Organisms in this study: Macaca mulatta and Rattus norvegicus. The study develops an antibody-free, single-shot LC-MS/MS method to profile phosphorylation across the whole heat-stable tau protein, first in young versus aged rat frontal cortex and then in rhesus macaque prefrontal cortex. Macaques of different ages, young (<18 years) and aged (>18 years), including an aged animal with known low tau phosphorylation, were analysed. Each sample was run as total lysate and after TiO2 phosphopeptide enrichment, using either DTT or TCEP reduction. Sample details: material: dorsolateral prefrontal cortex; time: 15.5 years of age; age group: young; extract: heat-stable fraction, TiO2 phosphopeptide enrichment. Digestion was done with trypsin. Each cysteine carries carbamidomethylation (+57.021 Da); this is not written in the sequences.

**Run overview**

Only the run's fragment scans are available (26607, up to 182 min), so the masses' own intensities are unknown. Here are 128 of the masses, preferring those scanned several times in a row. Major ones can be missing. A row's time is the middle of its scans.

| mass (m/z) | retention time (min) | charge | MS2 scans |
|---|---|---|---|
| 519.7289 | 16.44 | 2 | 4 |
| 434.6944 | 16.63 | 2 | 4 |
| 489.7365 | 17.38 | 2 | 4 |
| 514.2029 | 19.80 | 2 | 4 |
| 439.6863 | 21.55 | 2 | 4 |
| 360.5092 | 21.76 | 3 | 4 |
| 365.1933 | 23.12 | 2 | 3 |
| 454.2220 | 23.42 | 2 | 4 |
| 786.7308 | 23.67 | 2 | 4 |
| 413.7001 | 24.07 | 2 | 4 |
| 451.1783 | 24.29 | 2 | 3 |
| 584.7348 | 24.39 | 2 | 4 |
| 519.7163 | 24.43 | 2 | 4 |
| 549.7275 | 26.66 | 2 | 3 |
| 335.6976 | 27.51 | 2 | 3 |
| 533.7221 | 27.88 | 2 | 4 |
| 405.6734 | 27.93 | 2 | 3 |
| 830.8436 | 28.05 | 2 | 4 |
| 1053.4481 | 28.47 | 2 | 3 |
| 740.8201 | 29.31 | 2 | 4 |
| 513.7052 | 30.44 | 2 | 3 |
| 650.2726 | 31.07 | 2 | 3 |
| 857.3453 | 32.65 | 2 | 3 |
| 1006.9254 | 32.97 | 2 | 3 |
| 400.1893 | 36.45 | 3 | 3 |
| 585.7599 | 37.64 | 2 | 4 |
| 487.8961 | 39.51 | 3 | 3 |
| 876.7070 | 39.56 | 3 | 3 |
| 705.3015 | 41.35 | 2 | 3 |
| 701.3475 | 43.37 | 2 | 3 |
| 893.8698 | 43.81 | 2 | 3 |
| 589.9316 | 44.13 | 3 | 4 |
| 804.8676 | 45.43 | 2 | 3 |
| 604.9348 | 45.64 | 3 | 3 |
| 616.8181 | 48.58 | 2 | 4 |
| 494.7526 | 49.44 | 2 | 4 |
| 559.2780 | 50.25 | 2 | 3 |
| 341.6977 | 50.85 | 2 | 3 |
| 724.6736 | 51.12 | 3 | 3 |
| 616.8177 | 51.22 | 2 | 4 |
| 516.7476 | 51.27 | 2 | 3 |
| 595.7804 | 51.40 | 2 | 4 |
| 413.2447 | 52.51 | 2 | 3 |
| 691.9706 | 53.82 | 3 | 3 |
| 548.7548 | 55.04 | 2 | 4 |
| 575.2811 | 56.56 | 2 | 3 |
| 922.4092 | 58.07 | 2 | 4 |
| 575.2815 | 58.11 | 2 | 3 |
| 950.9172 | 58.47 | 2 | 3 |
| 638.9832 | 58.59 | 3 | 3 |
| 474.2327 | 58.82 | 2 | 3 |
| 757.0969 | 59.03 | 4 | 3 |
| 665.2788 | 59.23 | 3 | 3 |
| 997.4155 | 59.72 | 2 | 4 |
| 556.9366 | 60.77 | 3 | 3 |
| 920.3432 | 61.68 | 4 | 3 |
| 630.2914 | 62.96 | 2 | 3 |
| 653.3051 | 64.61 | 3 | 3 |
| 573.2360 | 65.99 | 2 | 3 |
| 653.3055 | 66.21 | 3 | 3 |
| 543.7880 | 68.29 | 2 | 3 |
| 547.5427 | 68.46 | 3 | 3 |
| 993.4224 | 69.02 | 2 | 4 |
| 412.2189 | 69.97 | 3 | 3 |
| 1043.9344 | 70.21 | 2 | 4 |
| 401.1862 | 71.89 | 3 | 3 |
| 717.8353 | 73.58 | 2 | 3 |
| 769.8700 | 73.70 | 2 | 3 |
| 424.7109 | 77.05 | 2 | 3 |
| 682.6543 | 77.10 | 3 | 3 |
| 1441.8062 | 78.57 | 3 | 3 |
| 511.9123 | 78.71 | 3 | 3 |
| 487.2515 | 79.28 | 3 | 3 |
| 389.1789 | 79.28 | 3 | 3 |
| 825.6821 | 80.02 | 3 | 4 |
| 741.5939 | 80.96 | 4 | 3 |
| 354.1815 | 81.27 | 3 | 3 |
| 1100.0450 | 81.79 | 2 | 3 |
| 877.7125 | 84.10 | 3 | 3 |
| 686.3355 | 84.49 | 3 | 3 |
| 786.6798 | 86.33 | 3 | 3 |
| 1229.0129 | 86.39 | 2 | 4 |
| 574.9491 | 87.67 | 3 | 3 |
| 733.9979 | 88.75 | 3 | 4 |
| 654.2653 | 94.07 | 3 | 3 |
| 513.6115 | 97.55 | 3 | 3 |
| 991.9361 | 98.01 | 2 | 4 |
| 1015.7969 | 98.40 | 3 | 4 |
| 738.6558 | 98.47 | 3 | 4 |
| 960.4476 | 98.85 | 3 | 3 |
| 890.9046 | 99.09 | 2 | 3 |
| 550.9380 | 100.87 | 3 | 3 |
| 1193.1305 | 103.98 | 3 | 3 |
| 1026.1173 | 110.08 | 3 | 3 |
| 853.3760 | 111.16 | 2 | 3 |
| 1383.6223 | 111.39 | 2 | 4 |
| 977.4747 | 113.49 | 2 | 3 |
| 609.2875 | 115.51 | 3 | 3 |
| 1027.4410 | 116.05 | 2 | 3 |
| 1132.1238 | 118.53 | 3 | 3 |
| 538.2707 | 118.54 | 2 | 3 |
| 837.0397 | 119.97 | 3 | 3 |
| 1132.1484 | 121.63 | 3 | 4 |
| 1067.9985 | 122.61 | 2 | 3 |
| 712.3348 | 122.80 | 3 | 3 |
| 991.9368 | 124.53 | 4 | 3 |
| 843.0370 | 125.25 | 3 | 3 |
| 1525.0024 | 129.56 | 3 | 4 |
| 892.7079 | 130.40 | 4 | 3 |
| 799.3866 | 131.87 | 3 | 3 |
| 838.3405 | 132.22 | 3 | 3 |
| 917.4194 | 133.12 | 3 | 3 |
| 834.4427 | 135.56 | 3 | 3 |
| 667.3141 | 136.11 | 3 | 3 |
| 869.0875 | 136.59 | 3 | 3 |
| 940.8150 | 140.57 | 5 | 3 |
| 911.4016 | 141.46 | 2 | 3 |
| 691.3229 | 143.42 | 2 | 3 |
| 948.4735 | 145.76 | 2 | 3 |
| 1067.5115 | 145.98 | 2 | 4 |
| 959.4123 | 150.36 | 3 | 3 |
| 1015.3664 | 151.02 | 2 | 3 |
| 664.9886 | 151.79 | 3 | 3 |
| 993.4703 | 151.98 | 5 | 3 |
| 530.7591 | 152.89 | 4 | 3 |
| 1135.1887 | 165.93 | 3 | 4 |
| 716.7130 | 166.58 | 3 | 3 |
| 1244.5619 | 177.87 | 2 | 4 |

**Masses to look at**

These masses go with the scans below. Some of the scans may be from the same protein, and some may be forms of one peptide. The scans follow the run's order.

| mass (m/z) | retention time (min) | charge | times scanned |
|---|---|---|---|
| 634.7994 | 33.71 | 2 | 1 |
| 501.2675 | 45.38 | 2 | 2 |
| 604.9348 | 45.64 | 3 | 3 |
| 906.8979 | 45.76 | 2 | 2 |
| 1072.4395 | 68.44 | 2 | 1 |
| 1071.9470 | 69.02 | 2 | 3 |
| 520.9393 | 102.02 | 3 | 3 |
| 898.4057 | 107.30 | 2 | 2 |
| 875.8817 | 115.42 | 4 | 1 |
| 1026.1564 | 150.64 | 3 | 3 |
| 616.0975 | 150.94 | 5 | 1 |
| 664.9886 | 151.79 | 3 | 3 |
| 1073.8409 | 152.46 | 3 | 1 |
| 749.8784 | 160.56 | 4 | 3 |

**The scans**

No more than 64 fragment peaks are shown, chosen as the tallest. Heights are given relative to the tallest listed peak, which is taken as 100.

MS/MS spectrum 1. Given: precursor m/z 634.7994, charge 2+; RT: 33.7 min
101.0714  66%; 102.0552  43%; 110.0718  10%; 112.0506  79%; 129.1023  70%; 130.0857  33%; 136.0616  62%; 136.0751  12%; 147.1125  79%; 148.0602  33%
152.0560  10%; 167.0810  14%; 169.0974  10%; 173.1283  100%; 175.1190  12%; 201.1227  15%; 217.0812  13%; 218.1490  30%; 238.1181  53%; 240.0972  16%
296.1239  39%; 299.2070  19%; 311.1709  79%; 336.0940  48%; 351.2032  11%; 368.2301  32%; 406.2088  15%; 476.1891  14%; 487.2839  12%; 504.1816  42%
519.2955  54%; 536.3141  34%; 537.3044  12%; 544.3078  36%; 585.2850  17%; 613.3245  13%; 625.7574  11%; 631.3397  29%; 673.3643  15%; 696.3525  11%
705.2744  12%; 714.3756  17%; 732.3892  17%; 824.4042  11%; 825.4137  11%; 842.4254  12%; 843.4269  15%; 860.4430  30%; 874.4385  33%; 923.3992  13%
Peptide: S[Phospho]LQQTSGPATAK (confident)
Protein: Microtubule-associated protein (EGK_04746, G7N8T0)
Identified fragments:
- y1, 147.11
- b3-H3PO4, 311.17
- y1-H2O, 129.10
- Imm-Q, 101.07
- y6, 544.31
- y1-NH3, 130.09
- y2, 218.15
- y9, 860.44
- y7, 631.34
- y8-H2O, 714.38
- y8, 732.39
- y2-NH3, 201.12
- y9-NH3, 843.43
- y7-H2O, 613.32
- y9-H2O, 842.43
- y5, 487.28

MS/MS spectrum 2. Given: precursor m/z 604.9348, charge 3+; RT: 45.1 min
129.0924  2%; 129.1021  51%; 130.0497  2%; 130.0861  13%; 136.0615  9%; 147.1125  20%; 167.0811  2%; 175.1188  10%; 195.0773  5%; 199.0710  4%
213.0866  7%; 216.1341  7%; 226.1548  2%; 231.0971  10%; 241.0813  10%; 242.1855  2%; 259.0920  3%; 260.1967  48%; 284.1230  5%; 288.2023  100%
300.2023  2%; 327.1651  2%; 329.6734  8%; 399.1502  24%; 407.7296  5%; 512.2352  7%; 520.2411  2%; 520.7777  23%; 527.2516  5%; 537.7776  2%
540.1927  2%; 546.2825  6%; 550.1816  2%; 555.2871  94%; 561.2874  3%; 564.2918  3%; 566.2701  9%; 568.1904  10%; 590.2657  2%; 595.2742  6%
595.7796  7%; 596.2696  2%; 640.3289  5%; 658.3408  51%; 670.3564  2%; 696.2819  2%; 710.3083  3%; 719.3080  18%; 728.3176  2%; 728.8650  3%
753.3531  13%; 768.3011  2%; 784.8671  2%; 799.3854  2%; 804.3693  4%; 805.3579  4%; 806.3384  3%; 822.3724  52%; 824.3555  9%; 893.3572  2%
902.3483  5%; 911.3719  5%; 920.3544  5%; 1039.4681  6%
Peptide: EEESEKQS[Phospho]KPGEDLK (leaning) or EEES[Phospho]EKQSKPGEDLK (doubtful)
Positional isomers that this scan does not fully resolve.
Protein: Microtubule-associated protein (EGK_04746, G7N8T0)
Identified fragments under the best match:
- y1-H2O, 129.10
- y6, 658.34
- y2, 260.20
- int(PGED), 399.15
- y1, 147.11
- y1-NH3, 130.09
- a2, 231.10
- b2-H2O, 241.08
- y6 2+, 329.67
- int(PGEDL), 512.24
- int(PGE), 284.12
- y6-H2O, 640.33
- b2, 259.09
- y5, 561.29
- y13-H3PO4 2+, 728.87
- b13-H3PO4 2+, 728.32
- y2-H2O, 242.19
- b13-H2O 2+, 768.30

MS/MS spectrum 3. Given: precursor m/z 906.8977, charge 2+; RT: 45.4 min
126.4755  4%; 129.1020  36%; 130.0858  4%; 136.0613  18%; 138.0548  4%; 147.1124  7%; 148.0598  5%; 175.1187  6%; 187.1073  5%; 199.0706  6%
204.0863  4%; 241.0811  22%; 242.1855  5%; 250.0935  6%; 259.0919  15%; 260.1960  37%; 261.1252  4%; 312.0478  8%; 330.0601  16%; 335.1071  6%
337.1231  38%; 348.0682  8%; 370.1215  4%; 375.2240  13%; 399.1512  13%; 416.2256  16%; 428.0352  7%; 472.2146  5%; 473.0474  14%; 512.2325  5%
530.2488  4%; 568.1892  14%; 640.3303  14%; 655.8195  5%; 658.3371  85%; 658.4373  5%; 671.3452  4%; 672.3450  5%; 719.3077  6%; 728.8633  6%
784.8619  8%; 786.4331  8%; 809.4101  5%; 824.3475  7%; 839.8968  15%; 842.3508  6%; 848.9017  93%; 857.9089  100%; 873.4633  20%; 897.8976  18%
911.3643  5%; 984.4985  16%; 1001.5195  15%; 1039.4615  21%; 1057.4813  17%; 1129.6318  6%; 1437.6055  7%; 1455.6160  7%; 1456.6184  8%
Peptide: EEES[Phospho]EKQSKPGEDLK (confident)
Protein: Microtubule-associated protein (EGK_04746, G7N8T0)
Identified fragments:
- precursor-H3PO4 2+, 857.91
- y6, 658.34
- y2, 260.20
- y1-H2O, 129.10
- b2-H2O, 241.08
- y8, 873.46
- precursor-H2O 2+, 897.90
- b9-H3PO4, 1057.48
- y9-NH3, 984.50
- y9, 1001.52
- b2, 259.09
- y6-H2O, 640.33
- y3, 375.22
- int(PGED), 399.15
- b14-H3PO4 2+, 784.86
- y7, 786.43
- b13-H3PO4 isotope, 1456.62
- y1, 147.11
- b13-H3PO4, 1455.62
- y13-H3PO4 2+, 728.86
- b7-H3PO4, 842.35
- int(PGEDL), 512.23
- y2-H2O, 242.19
- y1-NH3, 130.09
- b3-H2O, 370.12

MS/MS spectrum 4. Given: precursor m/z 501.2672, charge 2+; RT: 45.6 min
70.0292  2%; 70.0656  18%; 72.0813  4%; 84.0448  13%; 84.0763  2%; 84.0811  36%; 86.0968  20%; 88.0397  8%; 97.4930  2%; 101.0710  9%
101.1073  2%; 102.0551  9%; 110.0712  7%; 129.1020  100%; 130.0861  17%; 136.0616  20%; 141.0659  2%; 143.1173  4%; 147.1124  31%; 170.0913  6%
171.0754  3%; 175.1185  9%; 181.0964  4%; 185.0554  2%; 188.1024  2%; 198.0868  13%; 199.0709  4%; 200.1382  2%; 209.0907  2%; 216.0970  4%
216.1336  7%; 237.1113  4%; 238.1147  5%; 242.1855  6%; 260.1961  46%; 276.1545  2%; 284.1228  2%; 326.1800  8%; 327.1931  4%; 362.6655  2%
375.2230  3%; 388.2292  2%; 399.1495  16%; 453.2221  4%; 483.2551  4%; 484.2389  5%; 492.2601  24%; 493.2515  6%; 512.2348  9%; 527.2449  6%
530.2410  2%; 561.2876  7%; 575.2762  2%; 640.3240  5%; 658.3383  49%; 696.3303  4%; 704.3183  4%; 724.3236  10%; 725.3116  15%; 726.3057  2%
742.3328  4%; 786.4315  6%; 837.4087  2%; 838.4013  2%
Against scan 3, this peptide measures about 811.26 Da lighter. Recurring here: that scan's y1, y2, y3, y6 and y7.
Peptide: QSKPGEDLK (confident)
Protein: Microtubule-associated protein (EGK_04746, G7N8T0)
Identified fragments:
- y1-H2O, 129.10
- y6, 658.34
- y2, 260.20
- Imm-K-NH3, 84.08
- y1, 147.11
- precursor-H2O 2+, 492.26
- Imm-L/I, 86.10
- Imm-P, 70.07
- y1-NH3, 130.09
- int(PGED), 399.15
- b7-NH3, 725.31
- Imm-E-H2O, 84.04
- b2-H2O, 198.09
- b7-H2O, 724.32
- a1, 101.07
- Imm-E, 102.06
- int(PGEDL), 512.23
- b3-H2O, 326.18
- Imm-D, 88.04
- y5, 561.29
- int(SK), 216.13
- y2-H2O, 242.19
- y7, 786.43
- y6-H2O, 640.32
- b2-NH3, 199.07
- b7, 742.33
- b2, 216.10
- y3, 375.22
- Imm-K, 101.11
- a2, 188.10
- b8-H2O, 837.41
- int(PGE), 284.12
- b7-H2O 2+, 362.67

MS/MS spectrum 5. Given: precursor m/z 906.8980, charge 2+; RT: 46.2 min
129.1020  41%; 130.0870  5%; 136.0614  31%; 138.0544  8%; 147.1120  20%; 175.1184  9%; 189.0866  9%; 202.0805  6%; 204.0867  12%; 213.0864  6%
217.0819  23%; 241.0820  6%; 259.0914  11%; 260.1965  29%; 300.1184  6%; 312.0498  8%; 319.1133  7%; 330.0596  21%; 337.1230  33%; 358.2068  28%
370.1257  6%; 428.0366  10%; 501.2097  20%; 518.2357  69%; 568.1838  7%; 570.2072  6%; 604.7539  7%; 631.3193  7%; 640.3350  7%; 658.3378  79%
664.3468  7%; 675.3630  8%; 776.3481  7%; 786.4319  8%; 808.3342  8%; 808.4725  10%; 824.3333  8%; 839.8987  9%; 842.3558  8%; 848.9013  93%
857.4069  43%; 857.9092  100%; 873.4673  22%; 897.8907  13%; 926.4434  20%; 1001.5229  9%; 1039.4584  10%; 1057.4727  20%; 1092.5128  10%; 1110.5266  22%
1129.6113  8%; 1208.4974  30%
The same precursor as scan 3. Shared peaks include that scan's b2, y1, y2, y6, y7, y8 and y9.
Peptide: EEES[Phospho]EKQSKPGEDLK (confident)
Protein: Microtubule-associated protein (EGK_04746, G7N8T0)
Identified fragments:
- precursor-H3PO4 2+, 857.91
- y6, 658.34
- y1-H2O, 129.10
- y2, 260.20
- y8, 873.47
- y1, 147.11
- b9-H3PO4, 1057.47
- precursor-H2O 2+, 897.89
- b2, 259.09
- y9, 1001.52
- b7-H3PO4, 842.36
- y10, 1129.61
- y7, 786.43
- y12-H3PO4 2+, 664.35
- b3-H2O, 370.13
- b2-H2O, 241.08
- y1-NH3, 130.09

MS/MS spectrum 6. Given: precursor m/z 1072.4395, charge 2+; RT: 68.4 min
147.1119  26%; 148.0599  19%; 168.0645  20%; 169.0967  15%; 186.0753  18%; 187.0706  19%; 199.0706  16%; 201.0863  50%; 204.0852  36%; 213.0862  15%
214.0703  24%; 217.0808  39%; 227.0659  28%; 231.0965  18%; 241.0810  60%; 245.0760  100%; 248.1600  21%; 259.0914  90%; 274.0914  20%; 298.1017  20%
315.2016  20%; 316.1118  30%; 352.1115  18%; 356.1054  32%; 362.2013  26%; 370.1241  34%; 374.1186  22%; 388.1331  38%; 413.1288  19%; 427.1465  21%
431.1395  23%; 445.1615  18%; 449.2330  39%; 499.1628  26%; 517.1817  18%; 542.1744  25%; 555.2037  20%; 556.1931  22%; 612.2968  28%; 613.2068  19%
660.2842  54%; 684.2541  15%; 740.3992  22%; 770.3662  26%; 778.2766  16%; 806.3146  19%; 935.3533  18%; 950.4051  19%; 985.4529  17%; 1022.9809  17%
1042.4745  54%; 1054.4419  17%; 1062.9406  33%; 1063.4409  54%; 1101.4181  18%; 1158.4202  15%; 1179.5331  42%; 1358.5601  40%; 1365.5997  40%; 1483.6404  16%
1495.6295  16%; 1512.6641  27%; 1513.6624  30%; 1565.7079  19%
Peptide: EDEEGAFGEHGSQGTYSNTK isolated at M+1 (fairly confident)
Protein: Microtubule-associated protein (EGK_04746, G7N8T0)
Identified fragments:
- b2, 245.08
- int(EE), 259.09
- int(EE-H2O), 241.08
- precursor-H2O 2+ isotope, 1063.44
- y10, 1042.47
- y11, 1179.53
- y13, 1365.60
- y4, 449.23
- a2, 217.08
- precursor-H2O 2+, 1062.94
- b3-H2O, 356.11
- int(EEG), 316.11
- y14 isotope, 1513.66
- y5, 612.30
- b2-H2O, 227.07
- y14, 1512.66
- y1, 147.11
- y3, 362.20
- y7, 770.37
- b5-H2O, 542.17
- int(DEEG), 431.14
- b3, 374.12
- y2, 248.16
- int(EEG-H2O), 298.10
- int(EG), 187.07
- b6-H2O, 613.21
- int(EE-CO), 231.10
- b10, 1101.42
- y9, 985.45
- b7, 778.28
- y14-NH3, 1495.63
- b11, 1158.42

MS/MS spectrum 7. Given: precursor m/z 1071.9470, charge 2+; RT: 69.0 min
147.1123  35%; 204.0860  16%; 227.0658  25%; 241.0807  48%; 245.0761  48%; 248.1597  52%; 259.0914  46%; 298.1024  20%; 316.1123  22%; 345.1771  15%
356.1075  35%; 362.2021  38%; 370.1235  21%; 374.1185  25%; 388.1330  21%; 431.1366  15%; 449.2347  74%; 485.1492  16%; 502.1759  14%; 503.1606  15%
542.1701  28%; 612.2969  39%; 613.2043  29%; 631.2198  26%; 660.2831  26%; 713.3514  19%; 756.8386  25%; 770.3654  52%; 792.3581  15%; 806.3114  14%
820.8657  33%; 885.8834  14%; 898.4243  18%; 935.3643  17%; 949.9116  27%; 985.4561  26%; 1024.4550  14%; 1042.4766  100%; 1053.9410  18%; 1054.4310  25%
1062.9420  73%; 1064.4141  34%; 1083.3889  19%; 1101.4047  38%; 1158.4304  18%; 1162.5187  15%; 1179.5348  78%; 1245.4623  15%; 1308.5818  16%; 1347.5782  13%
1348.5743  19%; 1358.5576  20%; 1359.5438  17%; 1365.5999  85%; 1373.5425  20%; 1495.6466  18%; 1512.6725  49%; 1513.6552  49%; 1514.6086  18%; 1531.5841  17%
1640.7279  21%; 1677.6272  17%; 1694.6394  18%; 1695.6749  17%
Peptide: EDEEGAFGEHGSQGTYSNTK (confident)
Protein: Microtubule-associated protein (EGK_04746, G7N8T0)
Identified fragments:
- y10, 1042.48
- y13, 1365.60
- y11, 1179.53
- y4, 449.23
- precursor-H2O 2+, 1062.94
- y7, 770.37
- y2, 248.16
- y14, 1512.67
- int(EE-H2O), 241.08
- b2, 245.08
- int(EE), 259.09
- y5, 612.30
- y3, 362.20
- b10, 1101.40
- b3-H2O, 356.11
- y1, 147.11
- y16 2+, 820.87
- b6-H2O, 613.20
- b5-H2O, 542.17
- y18 2+, 949.91
- y9, 985.46
- b6, 631.22
- b3, 374.12
- b2-H2O, 227.07
- y14 2+, 756.84
- int(EEG), 316.11
- y16, 1640.73
- int(EEG-H2O), 298.10
- y13-NH3, 1348.57
- y6, 713.35
- b10-H2O, 1083.39
- b16, 1694.64
- b11, 1158.43
- y14-NH3, 1495.65
- y8, 898.42
- b15, 1531.58
- b16-NH3, 1677.63
- y12, 1308.58
- b4-H2O, 485.15
- y11-NH3, 1162.52
- b12, 1245.46
- y15 2+, 792.36
- b4, 503.16
- y3-NH3, 345.18
- int(DEEG), 431.14
- y13-H2O, 1347.58

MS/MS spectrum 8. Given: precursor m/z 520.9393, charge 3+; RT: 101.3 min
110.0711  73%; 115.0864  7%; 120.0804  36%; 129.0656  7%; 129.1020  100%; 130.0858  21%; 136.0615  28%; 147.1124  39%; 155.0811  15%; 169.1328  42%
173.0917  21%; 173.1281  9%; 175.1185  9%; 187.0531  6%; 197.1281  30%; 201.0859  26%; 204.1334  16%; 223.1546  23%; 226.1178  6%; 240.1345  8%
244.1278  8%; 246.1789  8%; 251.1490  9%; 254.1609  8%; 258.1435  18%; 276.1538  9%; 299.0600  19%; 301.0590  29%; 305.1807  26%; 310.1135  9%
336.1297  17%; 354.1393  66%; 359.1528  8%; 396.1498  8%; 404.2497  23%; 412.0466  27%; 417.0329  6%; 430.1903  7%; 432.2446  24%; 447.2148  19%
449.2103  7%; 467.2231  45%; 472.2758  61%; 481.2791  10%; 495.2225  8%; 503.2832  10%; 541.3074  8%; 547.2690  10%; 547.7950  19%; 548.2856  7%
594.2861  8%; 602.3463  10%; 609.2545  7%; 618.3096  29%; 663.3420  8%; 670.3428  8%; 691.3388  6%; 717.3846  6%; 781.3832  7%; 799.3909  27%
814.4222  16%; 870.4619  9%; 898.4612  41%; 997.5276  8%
Peptide: DTHIPVVEEHVTGK (confident)
Protein: Microtubule-associated protein (EGK_04746, G7N8T0)
Identified fragments:
- y1-H2O, 129.10
- Imm-H, 110.07
- b3, 354.14
- b4, 467.22
- y8, 898.46
- y1, 147.11
- y7, 799.39
- y3, 305.18
- y4, 404.25
- y1-NH3, 130.09
- y10 2+, 547.80
- int(VTG), 258.14
- b3-H2O, 336.13
- y2, 204.13
- int(VTG-H2O), 240.13
- y5, 541.31
- y9, 997.53
- y6, 670.34
- int(EEH), 396.15
- b6, 663.34
- b4-H2O, 449.21
- y7-H2O, 781.38
- int(PVVEEH), 691.34

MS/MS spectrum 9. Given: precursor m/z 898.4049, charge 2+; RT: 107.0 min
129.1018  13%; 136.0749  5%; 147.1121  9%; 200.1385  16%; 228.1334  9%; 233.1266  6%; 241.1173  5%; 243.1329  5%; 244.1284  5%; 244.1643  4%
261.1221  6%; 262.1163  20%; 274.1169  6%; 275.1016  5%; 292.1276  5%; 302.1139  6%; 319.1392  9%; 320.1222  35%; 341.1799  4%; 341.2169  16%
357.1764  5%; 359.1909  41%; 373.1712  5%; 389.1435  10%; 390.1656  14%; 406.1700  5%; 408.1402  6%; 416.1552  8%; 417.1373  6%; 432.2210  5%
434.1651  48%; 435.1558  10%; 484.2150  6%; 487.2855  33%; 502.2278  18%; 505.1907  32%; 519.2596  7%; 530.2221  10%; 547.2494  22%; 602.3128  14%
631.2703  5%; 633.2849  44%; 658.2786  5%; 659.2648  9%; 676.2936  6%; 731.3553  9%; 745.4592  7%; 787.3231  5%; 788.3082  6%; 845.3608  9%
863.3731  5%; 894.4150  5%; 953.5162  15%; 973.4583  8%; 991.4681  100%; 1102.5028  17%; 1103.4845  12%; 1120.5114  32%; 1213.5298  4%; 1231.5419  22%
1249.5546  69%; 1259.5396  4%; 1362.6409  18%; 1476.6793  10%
Peptide: DGFNIEEPYEDKPDK (confident)
Protein: Microtubule-associated protein (EGK_04746, G7N8T0)
Identified fragments:
- y8, 991.47
- y10, 1249.55
- b4, 434.17
- int(PYEDK), 633.28
- y3, 359.19
- b3, 320.12
- y4, 487.29
- int(PYED), 505.19
- y9, 1120.51
- b5, 547.25
- y10-H2O, 1231.54
- int(FN), 262.12
- y11, 1362.64
- y9-H2O, 1102.50
- int(NI-CO), 200.14
- y5, 602.31
- int(EPY), 390.17
- y1-H2O, 129.10
- y9-NH3, 1103.48
- b5-NH3, 530.22
- y12, 1476.68
- int(NI), 228.13
- int(GFN), 319.14
- b6-NH3, 659.26
- y6, 731.36
- y1, 147.11
- b4-H2O, 416.16
- y8-H2O, 973.46
- b4-NH3, 417.14
- b3-H2O, 302.11
- b6, 676.29
- int(PY), 261.12
- int(YED), 408.14
- int(PY-CO), 233.13
- b7-NH3, 788.31
- a3, 292.13
- Imm-Y, 136.07
- y2-H2O, 244.13
- int(EDK), 373.17
- int(NIE), 357.18
- b6-H2O, 658.28
- a4, 406.17
- int(GFNI), 432.22
- y7, 894.42
- int(IE), 243.13
- b7-H2O, 787.32
- y3-H2O, 341.18

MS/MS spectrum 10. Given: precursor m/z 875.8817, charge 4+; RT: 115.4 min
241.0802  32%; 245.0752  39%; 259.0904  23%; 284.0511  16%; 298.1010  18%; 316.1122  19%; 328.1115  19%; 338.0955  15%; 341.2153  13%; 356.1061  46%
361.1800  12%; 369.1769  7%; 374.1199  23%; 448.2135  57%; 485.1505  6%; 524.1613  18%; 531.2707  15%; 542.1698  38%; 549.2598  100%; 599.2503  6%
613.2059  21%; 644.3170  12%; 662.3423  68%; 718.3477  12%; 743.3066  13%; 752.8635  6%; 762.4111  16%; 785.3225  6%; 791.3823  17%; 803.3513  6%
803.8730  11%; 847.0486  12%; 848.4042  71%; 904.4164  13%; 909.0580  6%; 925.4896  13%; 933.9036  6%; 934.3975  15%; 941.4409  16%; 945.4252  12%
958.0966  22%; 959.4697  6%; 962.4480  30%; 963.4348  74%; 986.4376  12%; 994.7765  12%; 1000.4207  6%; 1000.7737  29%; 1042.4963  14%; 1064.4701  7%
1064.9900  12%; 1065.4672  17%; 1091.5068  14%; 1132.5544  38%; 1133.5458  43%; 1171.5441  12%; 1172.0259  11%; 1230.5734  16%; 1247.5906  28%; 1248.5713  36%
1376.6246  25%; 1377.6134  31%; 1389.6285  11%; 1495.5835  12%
Peptide: EDEEGAFGEHGSQGTYSNTKEN[Deamidated]GINGELTSADR (tentative) or EDEEGAFGEHGSQGTYSNTKENGIN[Deamidated]GELTSADR (tentative)
Positional isomers that this scan does not fully resolve.
Protein: Microtubule-associated protein (EGK_04746, G7N8T0)
Identified fragments under the best match:
- y5, 549.26
- y8, 848.40
- y6, 662.34
- y4, 448.21
- b3-H2O, 356.11
- b2, 245.08
- y11, 1132.55
- b5-H2O, 542.17
- int(EE-H2O), 241.08
- y9, 962.45
- y12, 1247.59
- y13, 1376.62
- int(EE), 259.09
- b3, 374.12
- b6-H2O, 613.21
- int(EEG), 316.11
- int(EEG-H2O), 298.10
- y7, 791.38
- y3, 361.18
- y9-NH3, 945.43
- y22 2+, 1172.03
- b4-H2O, 485.15
- y14 2+, 752.86

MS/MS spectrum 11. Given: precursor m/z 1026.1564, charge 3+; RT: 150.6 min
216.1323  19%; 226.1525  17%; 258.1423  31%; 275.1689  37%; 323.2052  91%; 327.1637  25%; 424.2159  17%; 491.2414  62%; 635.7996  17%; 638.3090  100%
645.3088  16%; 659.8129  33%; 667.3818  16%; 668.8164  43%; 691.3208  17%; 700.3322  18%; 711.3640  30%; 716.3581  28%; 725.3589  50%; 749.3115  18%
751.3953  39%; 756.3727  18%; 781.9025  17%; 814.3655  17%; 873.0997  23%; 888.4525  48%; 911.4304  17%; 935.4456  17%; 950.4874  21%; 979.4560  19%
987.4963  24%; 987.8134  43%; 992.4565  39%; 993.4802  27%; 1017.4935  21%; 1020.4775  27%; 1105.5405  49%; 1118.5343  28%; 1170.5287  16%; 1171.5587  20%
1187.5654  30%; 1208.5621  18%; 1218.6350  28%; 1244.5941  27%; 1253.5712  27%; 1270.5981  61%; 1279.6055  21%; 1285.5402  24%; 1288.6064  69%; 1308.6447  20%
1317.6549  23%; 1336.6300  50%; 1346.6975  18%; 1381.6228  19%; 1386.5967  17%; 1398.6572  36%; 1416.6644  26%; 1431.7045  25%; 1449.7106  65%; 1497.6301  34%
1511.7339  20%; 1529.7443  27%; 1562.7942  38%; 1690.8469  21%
Peptide: ESKPPKPADEEAGIIQTS[Phospho]TEHIFSEQK (fairly confident) or ESKPPKPADEEAGIIQTST[Phospho]EHIFSEQK (doubtful)
Positional isomers that this scan does not fully resolve.
Protein: Microtubule-associated protein (EGK_04746, G7N8T0)
Identified fragments under the best match:
- y5, 638.31
- int(KPP), 323.21
- y11-H3PO4, 1288.61
- b14, 1449.71
- y4, 491.24
- b13, 1336.63
- b14 2+, 725.36
- y7, 888.45
- b13 2+, 668.82
- y6, 751.40
- b15, 1562.79
- y2, 275.17
- b13-H2O 2+, 659.81
- y2-NH3, 258.14
- y10-H3PO4, 1187.57
- y9, 1118.53
- b14-H2O 2+, 716.36
- y13-H3PO4, 1529.74
- precursor-NH3 3+, 1020.48
- precursor-H3PO4 3+, 993.48
- y12-H3PO4, 1416.66
- b3-H2O, 327.16
- b14-H2O, 1431.70
- y10, 1285.54
- y24-H3PO4 2+, 1317.65
- b16, 1690.85
- b9, 950.49
- b12, 1279.61
- y8, 1017.49
- int(SK), 216.13
- b11, 1208.56
- y12-NH3 2+, 749.31
- y11, 1386.60
- y24 3+, 911.43
- int(KP), 226.15
- y13 2+, 814.37
- b4-H2O, 424.22
- b15 2+, 781.90

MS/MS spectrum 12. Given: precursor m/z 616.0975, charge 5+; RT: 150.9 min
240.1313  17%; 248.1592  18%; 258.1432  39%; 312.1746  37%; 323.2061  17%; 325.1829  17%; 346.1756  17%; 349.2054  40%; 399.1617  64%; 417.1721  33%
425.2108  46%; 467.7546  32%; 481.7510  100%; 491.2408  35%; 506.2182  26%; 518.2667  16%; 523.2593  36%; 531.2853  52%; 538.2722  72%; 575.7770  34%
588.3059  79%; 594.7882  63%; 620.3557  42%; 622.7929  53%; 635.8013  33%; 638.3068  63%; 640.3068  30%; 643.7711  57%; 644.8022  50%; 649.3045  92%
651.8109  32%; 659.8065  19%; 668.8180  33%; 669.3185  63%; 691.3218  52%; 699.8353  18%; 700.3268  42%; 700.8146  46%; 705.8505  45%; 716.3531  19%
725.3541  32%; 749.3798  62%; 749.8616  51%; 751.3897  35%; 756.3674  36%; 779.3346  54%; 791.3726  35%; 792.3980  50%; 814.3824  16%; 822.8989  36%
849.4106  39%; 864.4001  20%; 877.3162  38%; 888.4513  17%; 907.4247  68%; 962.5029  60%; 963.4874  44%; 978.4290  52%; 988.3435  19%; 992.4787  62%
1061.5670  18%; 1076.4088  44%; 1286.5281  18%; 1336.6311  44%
Peptide: ESKPPKPADEEAGIIQTS[Phospho]TEHIFSEQK (tentative) or ESKPPKPADEEAGIIQT[Phospho]STEHIFSEQK (doubtful) or ESKPPKPADEEAGIIQTST[Phospho]EHIFSEQK (doubtful)
Positional isomers that this scan does not fully resolve.
Protein: Microtubule-associated protein (EGK_04746, G7N8T0)
Identified fragments under the best match:
- y5, 638.31
- y11-H3PO4 2+, 644.80
- b13, 1336.63
- y2-NH3, 258.14
- y6, 751.39
- y4, 491.24
- b13 2+, 668.82
- b14 2+, 725.35
- b12 2+, 640.31
- b13-H2O 2+, 659.81
- b14-H2O 2+, 716.35
- b6-H2O 2+, 325.18
- y7, 888.45

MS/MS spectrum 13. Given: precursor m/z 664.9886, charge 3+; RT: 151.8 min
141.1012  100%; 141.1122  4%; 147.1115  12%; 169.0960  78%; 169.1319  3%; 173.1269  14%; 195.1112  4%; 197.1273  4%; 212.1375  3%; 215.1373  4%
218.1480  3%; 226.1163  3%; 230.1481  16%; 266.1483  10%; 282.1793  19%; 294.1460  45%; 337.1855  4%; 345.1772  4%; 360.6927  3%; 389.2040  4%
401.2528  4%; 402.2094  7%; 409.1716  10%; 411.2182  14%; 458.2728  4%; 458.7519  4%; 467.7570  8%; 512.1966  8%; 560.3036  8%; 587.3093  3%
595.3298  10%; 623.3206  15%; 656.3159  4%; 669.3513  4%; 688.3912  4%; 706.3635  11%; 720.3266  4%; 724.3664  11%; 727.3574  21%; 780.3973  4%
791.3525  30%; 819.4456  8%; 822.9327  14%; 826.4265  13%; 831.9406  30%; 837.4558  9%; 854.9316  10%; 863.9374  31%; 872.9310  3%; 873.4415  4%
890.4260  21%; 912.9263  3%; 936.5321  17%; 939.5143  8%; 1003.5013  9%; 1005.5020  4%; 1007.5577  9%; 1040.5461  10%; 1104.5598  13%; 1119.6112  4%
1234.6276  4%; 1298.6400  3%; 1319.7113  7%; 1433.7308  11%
Peptide: APPALFGHTLVAS[Phospho]LEDM[Oxidation]K (confident)
Protein: Microtubule-associated protein (EGK_04746, G7N8T0)
Identified fragments:
- a2, 141.10
- b2, 169.10
- y2, 294.15
- y16-H3PO4 2+, 863.94
- y7-H3PO4, 791.35
- y8-H3PO4, 890.43
- int(PAL), 282.18
- y2-CH4SO, 230.15
- int(PALFGH), 623.32
- y10-H3PO4, 1104.56
- y1, 147.11
- y3, 409.17
- b3, 266.15
- y9-H3PO4, 1003.50
- b4, 337.19
- int(TL-H2O), 197.13
- int(TL), 215.14
- int(PP), 195.11
- y3-CH4SO, 345.18
- y12-H3PO4, 1298.64
- y16 2+, 912.93

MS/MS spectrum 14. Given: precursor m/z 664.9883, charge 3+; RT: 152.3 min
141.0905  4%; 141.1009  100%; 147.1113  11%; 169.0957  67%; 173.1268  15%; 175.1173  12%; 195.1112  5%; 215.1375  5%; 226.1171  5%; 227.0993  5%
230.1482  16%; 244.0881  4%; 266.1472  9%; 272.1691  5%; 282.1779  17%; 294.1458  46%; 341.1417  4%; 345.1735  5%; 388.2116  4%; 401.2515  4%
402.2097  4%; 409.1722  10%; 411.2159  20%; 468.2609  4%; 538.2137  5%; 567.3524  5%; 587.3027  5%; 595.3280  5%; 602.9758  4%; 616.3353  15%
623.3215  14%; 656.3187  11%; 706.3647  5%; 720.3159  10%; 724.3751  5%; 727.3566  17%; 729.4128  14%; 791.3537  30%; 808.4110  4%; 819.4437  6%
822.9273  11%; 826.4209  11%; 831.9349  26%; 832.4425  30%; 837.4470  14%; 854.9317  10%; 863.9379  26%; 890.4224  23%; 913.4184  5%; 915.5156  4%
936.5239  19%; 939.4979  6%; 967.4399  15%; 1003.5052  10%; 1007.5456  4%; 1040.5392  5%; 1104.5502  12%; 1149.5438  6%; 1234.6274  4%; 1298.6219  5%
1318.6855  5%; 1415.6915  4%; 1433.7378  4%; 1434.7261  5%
The same precursor as scan 13. The peaks in common include that scan's b2, b3, y1, y2 and y3.
Peptide: APPALFGHTLVAS[Phospho]LEDM[Oxidation]K (confident)
Protein: Microtubule-associated protein (EGK_04746, G7N8T0)
Identified fragments:
- a2, 141.10
- b2, 169.10
- y2, 294.15
- y7-H3PO4, 791.35
- y16-H3PO4 2+, 863.94
- y8-H3PO4, 890.42
- int(PAL), 282.18
- y2-CH4SO, 230.15
- int(PALFGH), 623.32
- y10-H3PO4, 1104.55
- y1, 147.11
- y6-H3PO4, 720.32
- y3, 409.17
- y9-H3PO4, 1003.51
- b3, 266.15
- y3-CH4SO, 345.17
- int(TL), 215.14
- y12-H3PO4, 1298.62
- int(PP), 195.11
- y4, 538.21
- y5-CH4SO, 587.30

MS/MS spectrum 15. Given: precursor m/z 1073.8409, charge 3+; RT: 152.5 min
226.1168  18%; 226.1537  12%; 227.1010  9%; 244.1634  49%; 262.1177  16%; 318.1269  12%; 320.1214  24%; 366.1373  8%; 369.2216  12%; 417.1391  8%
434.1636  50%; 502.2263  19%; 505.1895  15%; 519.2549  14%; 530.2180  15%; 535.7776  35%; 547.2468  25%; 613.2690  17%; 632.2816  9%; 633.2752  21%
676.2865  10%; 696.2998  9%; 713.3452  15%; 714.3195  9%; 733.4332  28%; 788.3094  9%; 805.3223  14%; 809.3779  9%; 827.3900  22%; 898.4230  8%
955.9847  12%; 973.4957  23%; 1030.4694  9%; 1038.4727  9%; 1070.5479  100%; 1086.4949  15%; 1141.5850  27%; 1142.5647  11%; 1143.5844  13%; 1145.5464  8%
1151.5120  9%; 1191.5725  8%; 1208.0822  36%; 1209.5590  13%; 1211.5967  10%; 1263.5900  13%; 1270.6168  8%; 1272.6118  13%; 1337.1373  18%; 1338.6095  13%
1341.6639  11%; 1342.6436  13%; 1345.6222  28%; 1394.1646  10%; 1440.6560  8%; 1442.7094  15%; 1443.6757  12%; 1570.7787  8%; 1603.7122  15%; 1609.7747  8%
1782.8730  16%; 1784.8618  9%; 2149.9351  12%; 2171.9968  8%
Against scan 9, this peptide measures about 1423.71 Da heavier. Recurring here: scan 9's b3, b4, b5 and b6. Shifted by that mass: that scan's y3 to 1782.87 (y17 here).
Peptide: DGFNIEEPYEDKPDKTAEAPPSEAMTLPK (confident)
Protein: a variant or close relative of Microtubule-associated protein (EGK_04746, G7N8T0)
Identified fragments:
- y10, 1070.55
- b4, 434.16
- y2, 244.16
- y22 2+, 1208.08
- y10 2+, 535.78
- y11, 1141.59
- b5, 547.25
- b3, 320.12
- y9, 973.50
- int(FN), 262.12
- y17, 1782.87
- int(PYED), 505.19
- y14, 1442.71
- y14-NH3 2+, 713.35
- b5-NH3, 530.22
- a5, 519.25
- b7, 805.32
- y23-H2O 2+, 1263.59
- y23 2+, 1272.61
- y2-H2O, 226.15
- y18 2+, 955.98
- b19, 2149.94
- y13, 1341.66
- b6, 676.29
- b7-NH3, 788.31
- int(EP), 227.10
- y12, 1270.62
- b4-NH3, 417.14

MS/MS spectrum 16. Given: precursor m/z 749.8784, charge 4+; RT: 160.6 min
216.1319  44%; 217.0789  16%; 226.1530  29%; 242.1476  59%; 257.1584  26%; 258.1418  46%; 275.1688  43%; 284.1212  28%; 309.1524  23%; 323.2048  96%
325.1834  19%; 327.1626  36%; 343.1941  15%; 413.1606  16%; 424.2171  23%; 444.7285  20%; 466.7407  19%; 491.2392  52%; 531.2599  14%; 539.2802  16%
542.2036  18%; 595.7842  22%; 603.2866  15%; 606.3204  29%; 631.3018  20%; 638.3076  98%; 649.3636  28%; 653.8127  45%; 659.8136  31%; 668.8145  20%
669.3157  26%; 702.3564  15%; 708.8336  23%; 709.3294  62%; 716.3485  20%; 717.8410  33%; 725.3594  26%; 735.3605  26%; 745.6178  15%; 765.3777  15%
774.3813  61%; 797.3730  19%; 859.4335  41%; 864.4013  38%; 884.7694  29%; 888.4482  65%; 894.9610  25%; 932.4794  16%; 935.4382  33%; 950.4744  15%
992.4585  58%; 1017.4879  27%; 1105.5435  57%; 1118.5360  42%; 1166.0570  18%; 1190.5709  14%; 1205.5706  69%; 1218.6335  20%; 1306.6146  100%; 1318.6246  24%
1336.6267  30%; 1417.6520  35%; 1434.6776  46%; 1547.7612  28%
Against scan 11, the neutral mass is about 79.96 Da lighter. Shared peaks include scan 11's b13 2+, b14 2+, y2, y4, y5, y7, y8 and y9. Shifted by that mass, divided by the ion's charge: scan 11's y10 to 1205.57, y11 to 1306.61, y13 2+ to 774.38, y24 3+ to 884.77.
Peptide: ESKPPKPADEEAGIIQTSTEHIFSEQK (confident)
Protein: Microtubule-associated protein (EGK_04746, G7N8T0)
Identified fragments:
- y11, 1306.61
- y5, 638.31
- int(KPP), 323.20
- y10, 1205.57
- y7, 888.45
- y12-NH3 2+, 709.33
- y13 2+, 774.38
- int(IQ), 242.15
- y4, 491.24
- y2-NH3, 258.14
- y12, 1434.68
- y11 2+, 653.81
- int(SK), 216.13
- y2, 275.17
- y9, 1118.54
- y15 2+, 859.43
- b3-H2O, 327.16
- y12-NH3, 1417.65
- y12 2+, 717.84
- b13-H2O 2+, 659.81
- b13, 1336.63
- int(KP), 226.15
- int(PPKPAD), 606.32
- y24 3+, 884.77
- int(PAD), 284.12
- y13, 1547.76
- b6-H2O, 649.36
- y8, 1017.49
- y2-H2O, 257.16
- b14 2+, 725.36
- b13 2+ isotope, 669.32
- y16 2+, 894.96
- b13-H2O, 1318.62
- b4-H2O, 424.22
- y12-H2O 2+, 708.83
- b11-H2O 2+, 595.78
- b14-H2O 2+, 716.35
- b12-H2O 2+, 631.30
- y7 2+, 444.73
- b13 2+, 668.81
- b9-H2O 2+, 466.74
- b6-H2O 2+, 325.18
- int(PADEE), 542.20
- b2, 217.08
- b9-H2O, 932.48
- int(PADE), 413.16
- b5, 539.28
- y17-H2O 2+, 950.47
- precursor-NH3 4+, 745.62
- y10 2+, 603.29
- int(IQT), 343.19
- y13-H2O 2+, 765.38
- b11-H2O, 1190.57
- b10-H2O 2+, 531.26

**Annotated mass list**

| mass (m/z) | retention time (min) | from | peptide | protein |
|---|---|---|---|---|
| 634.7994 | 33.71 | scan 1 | S[Phospho]LQQTSGPATAK | Microtubule-associated protein (G7N8T0) |
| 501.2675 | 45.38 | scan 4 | QSKPGEDLK | Microtubule-associated protein (G7N8T0) |
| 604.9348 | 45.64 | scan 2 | EEESEKQS[Phospho]KPGEDLK (site uncertain) | Microtubule-associated protein (G7N8T0) |
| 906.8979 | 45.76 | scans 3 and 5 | EEES[Phospho]EKQSKPGEDLK | Microtubule-associated protein (G7N8T0) |
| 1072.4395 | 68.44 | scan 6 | EDEEGAFGEHGSQGTYSNTK isolated at M+1 | Microtubule-associated protein (G7N8T0) |
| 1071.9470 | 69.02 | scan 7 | EDEEGAFGEHGSQGTYSNTK | Microtubule-associated protein (G7N8T0) |
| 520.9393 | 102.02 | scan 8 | DTHIPVVEEHVTGK | Microtubule-associated protein (G7N8T0) |
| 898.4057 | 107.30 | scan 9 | DGFNIEEPYEDKPDK | Microtubule-associated protein (G7N8T0) |
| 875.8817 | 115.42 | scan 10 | EDEEGAFGEHGSQGTYSNTKEN[Deamidated]GINGELTSADR (site uncertain) | Microtubule-associated protein (G7N8T0) |
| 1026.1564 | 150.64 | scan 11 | ESKPPKPADEEAGIIQTS[Phospho]TEHIFSEQK (site uncertain) | Microtubule-associated protein (G7N8T0) |
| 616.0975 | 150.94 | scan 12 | ESKPPKPADEEAGIIQTS[Phospho]TEHIFSEQK (site uncertain) | Microtubule-associated protein (G7N8T0) |
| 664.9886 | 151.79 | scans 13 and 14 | APPALFGHTLVAS[Phospho]LEDM[Oxidation]K | Microtubule-associated protein (G7N8T0) |
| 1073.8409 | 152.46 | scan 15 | DGFNIEEPYEDKPDKTAEAPPSEAMTLPK | a variant or close relative of Microtubule-associated protein (G7N8T0) |
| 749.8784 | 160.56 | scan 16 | ESKPPKPADEEAGIIQTSTEHIFSEQK | Microtubule-associated protein (G7N8T0) |

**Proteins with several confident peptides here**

- Scans 1, 2, 3, 4, 5, 6, 7, 8, 9, 10, 11, 12, 13, 14, 15 and 16: 10 peptides of Microtubule-associated protein (EGK_04746, G7N8T0) or of its close relatives.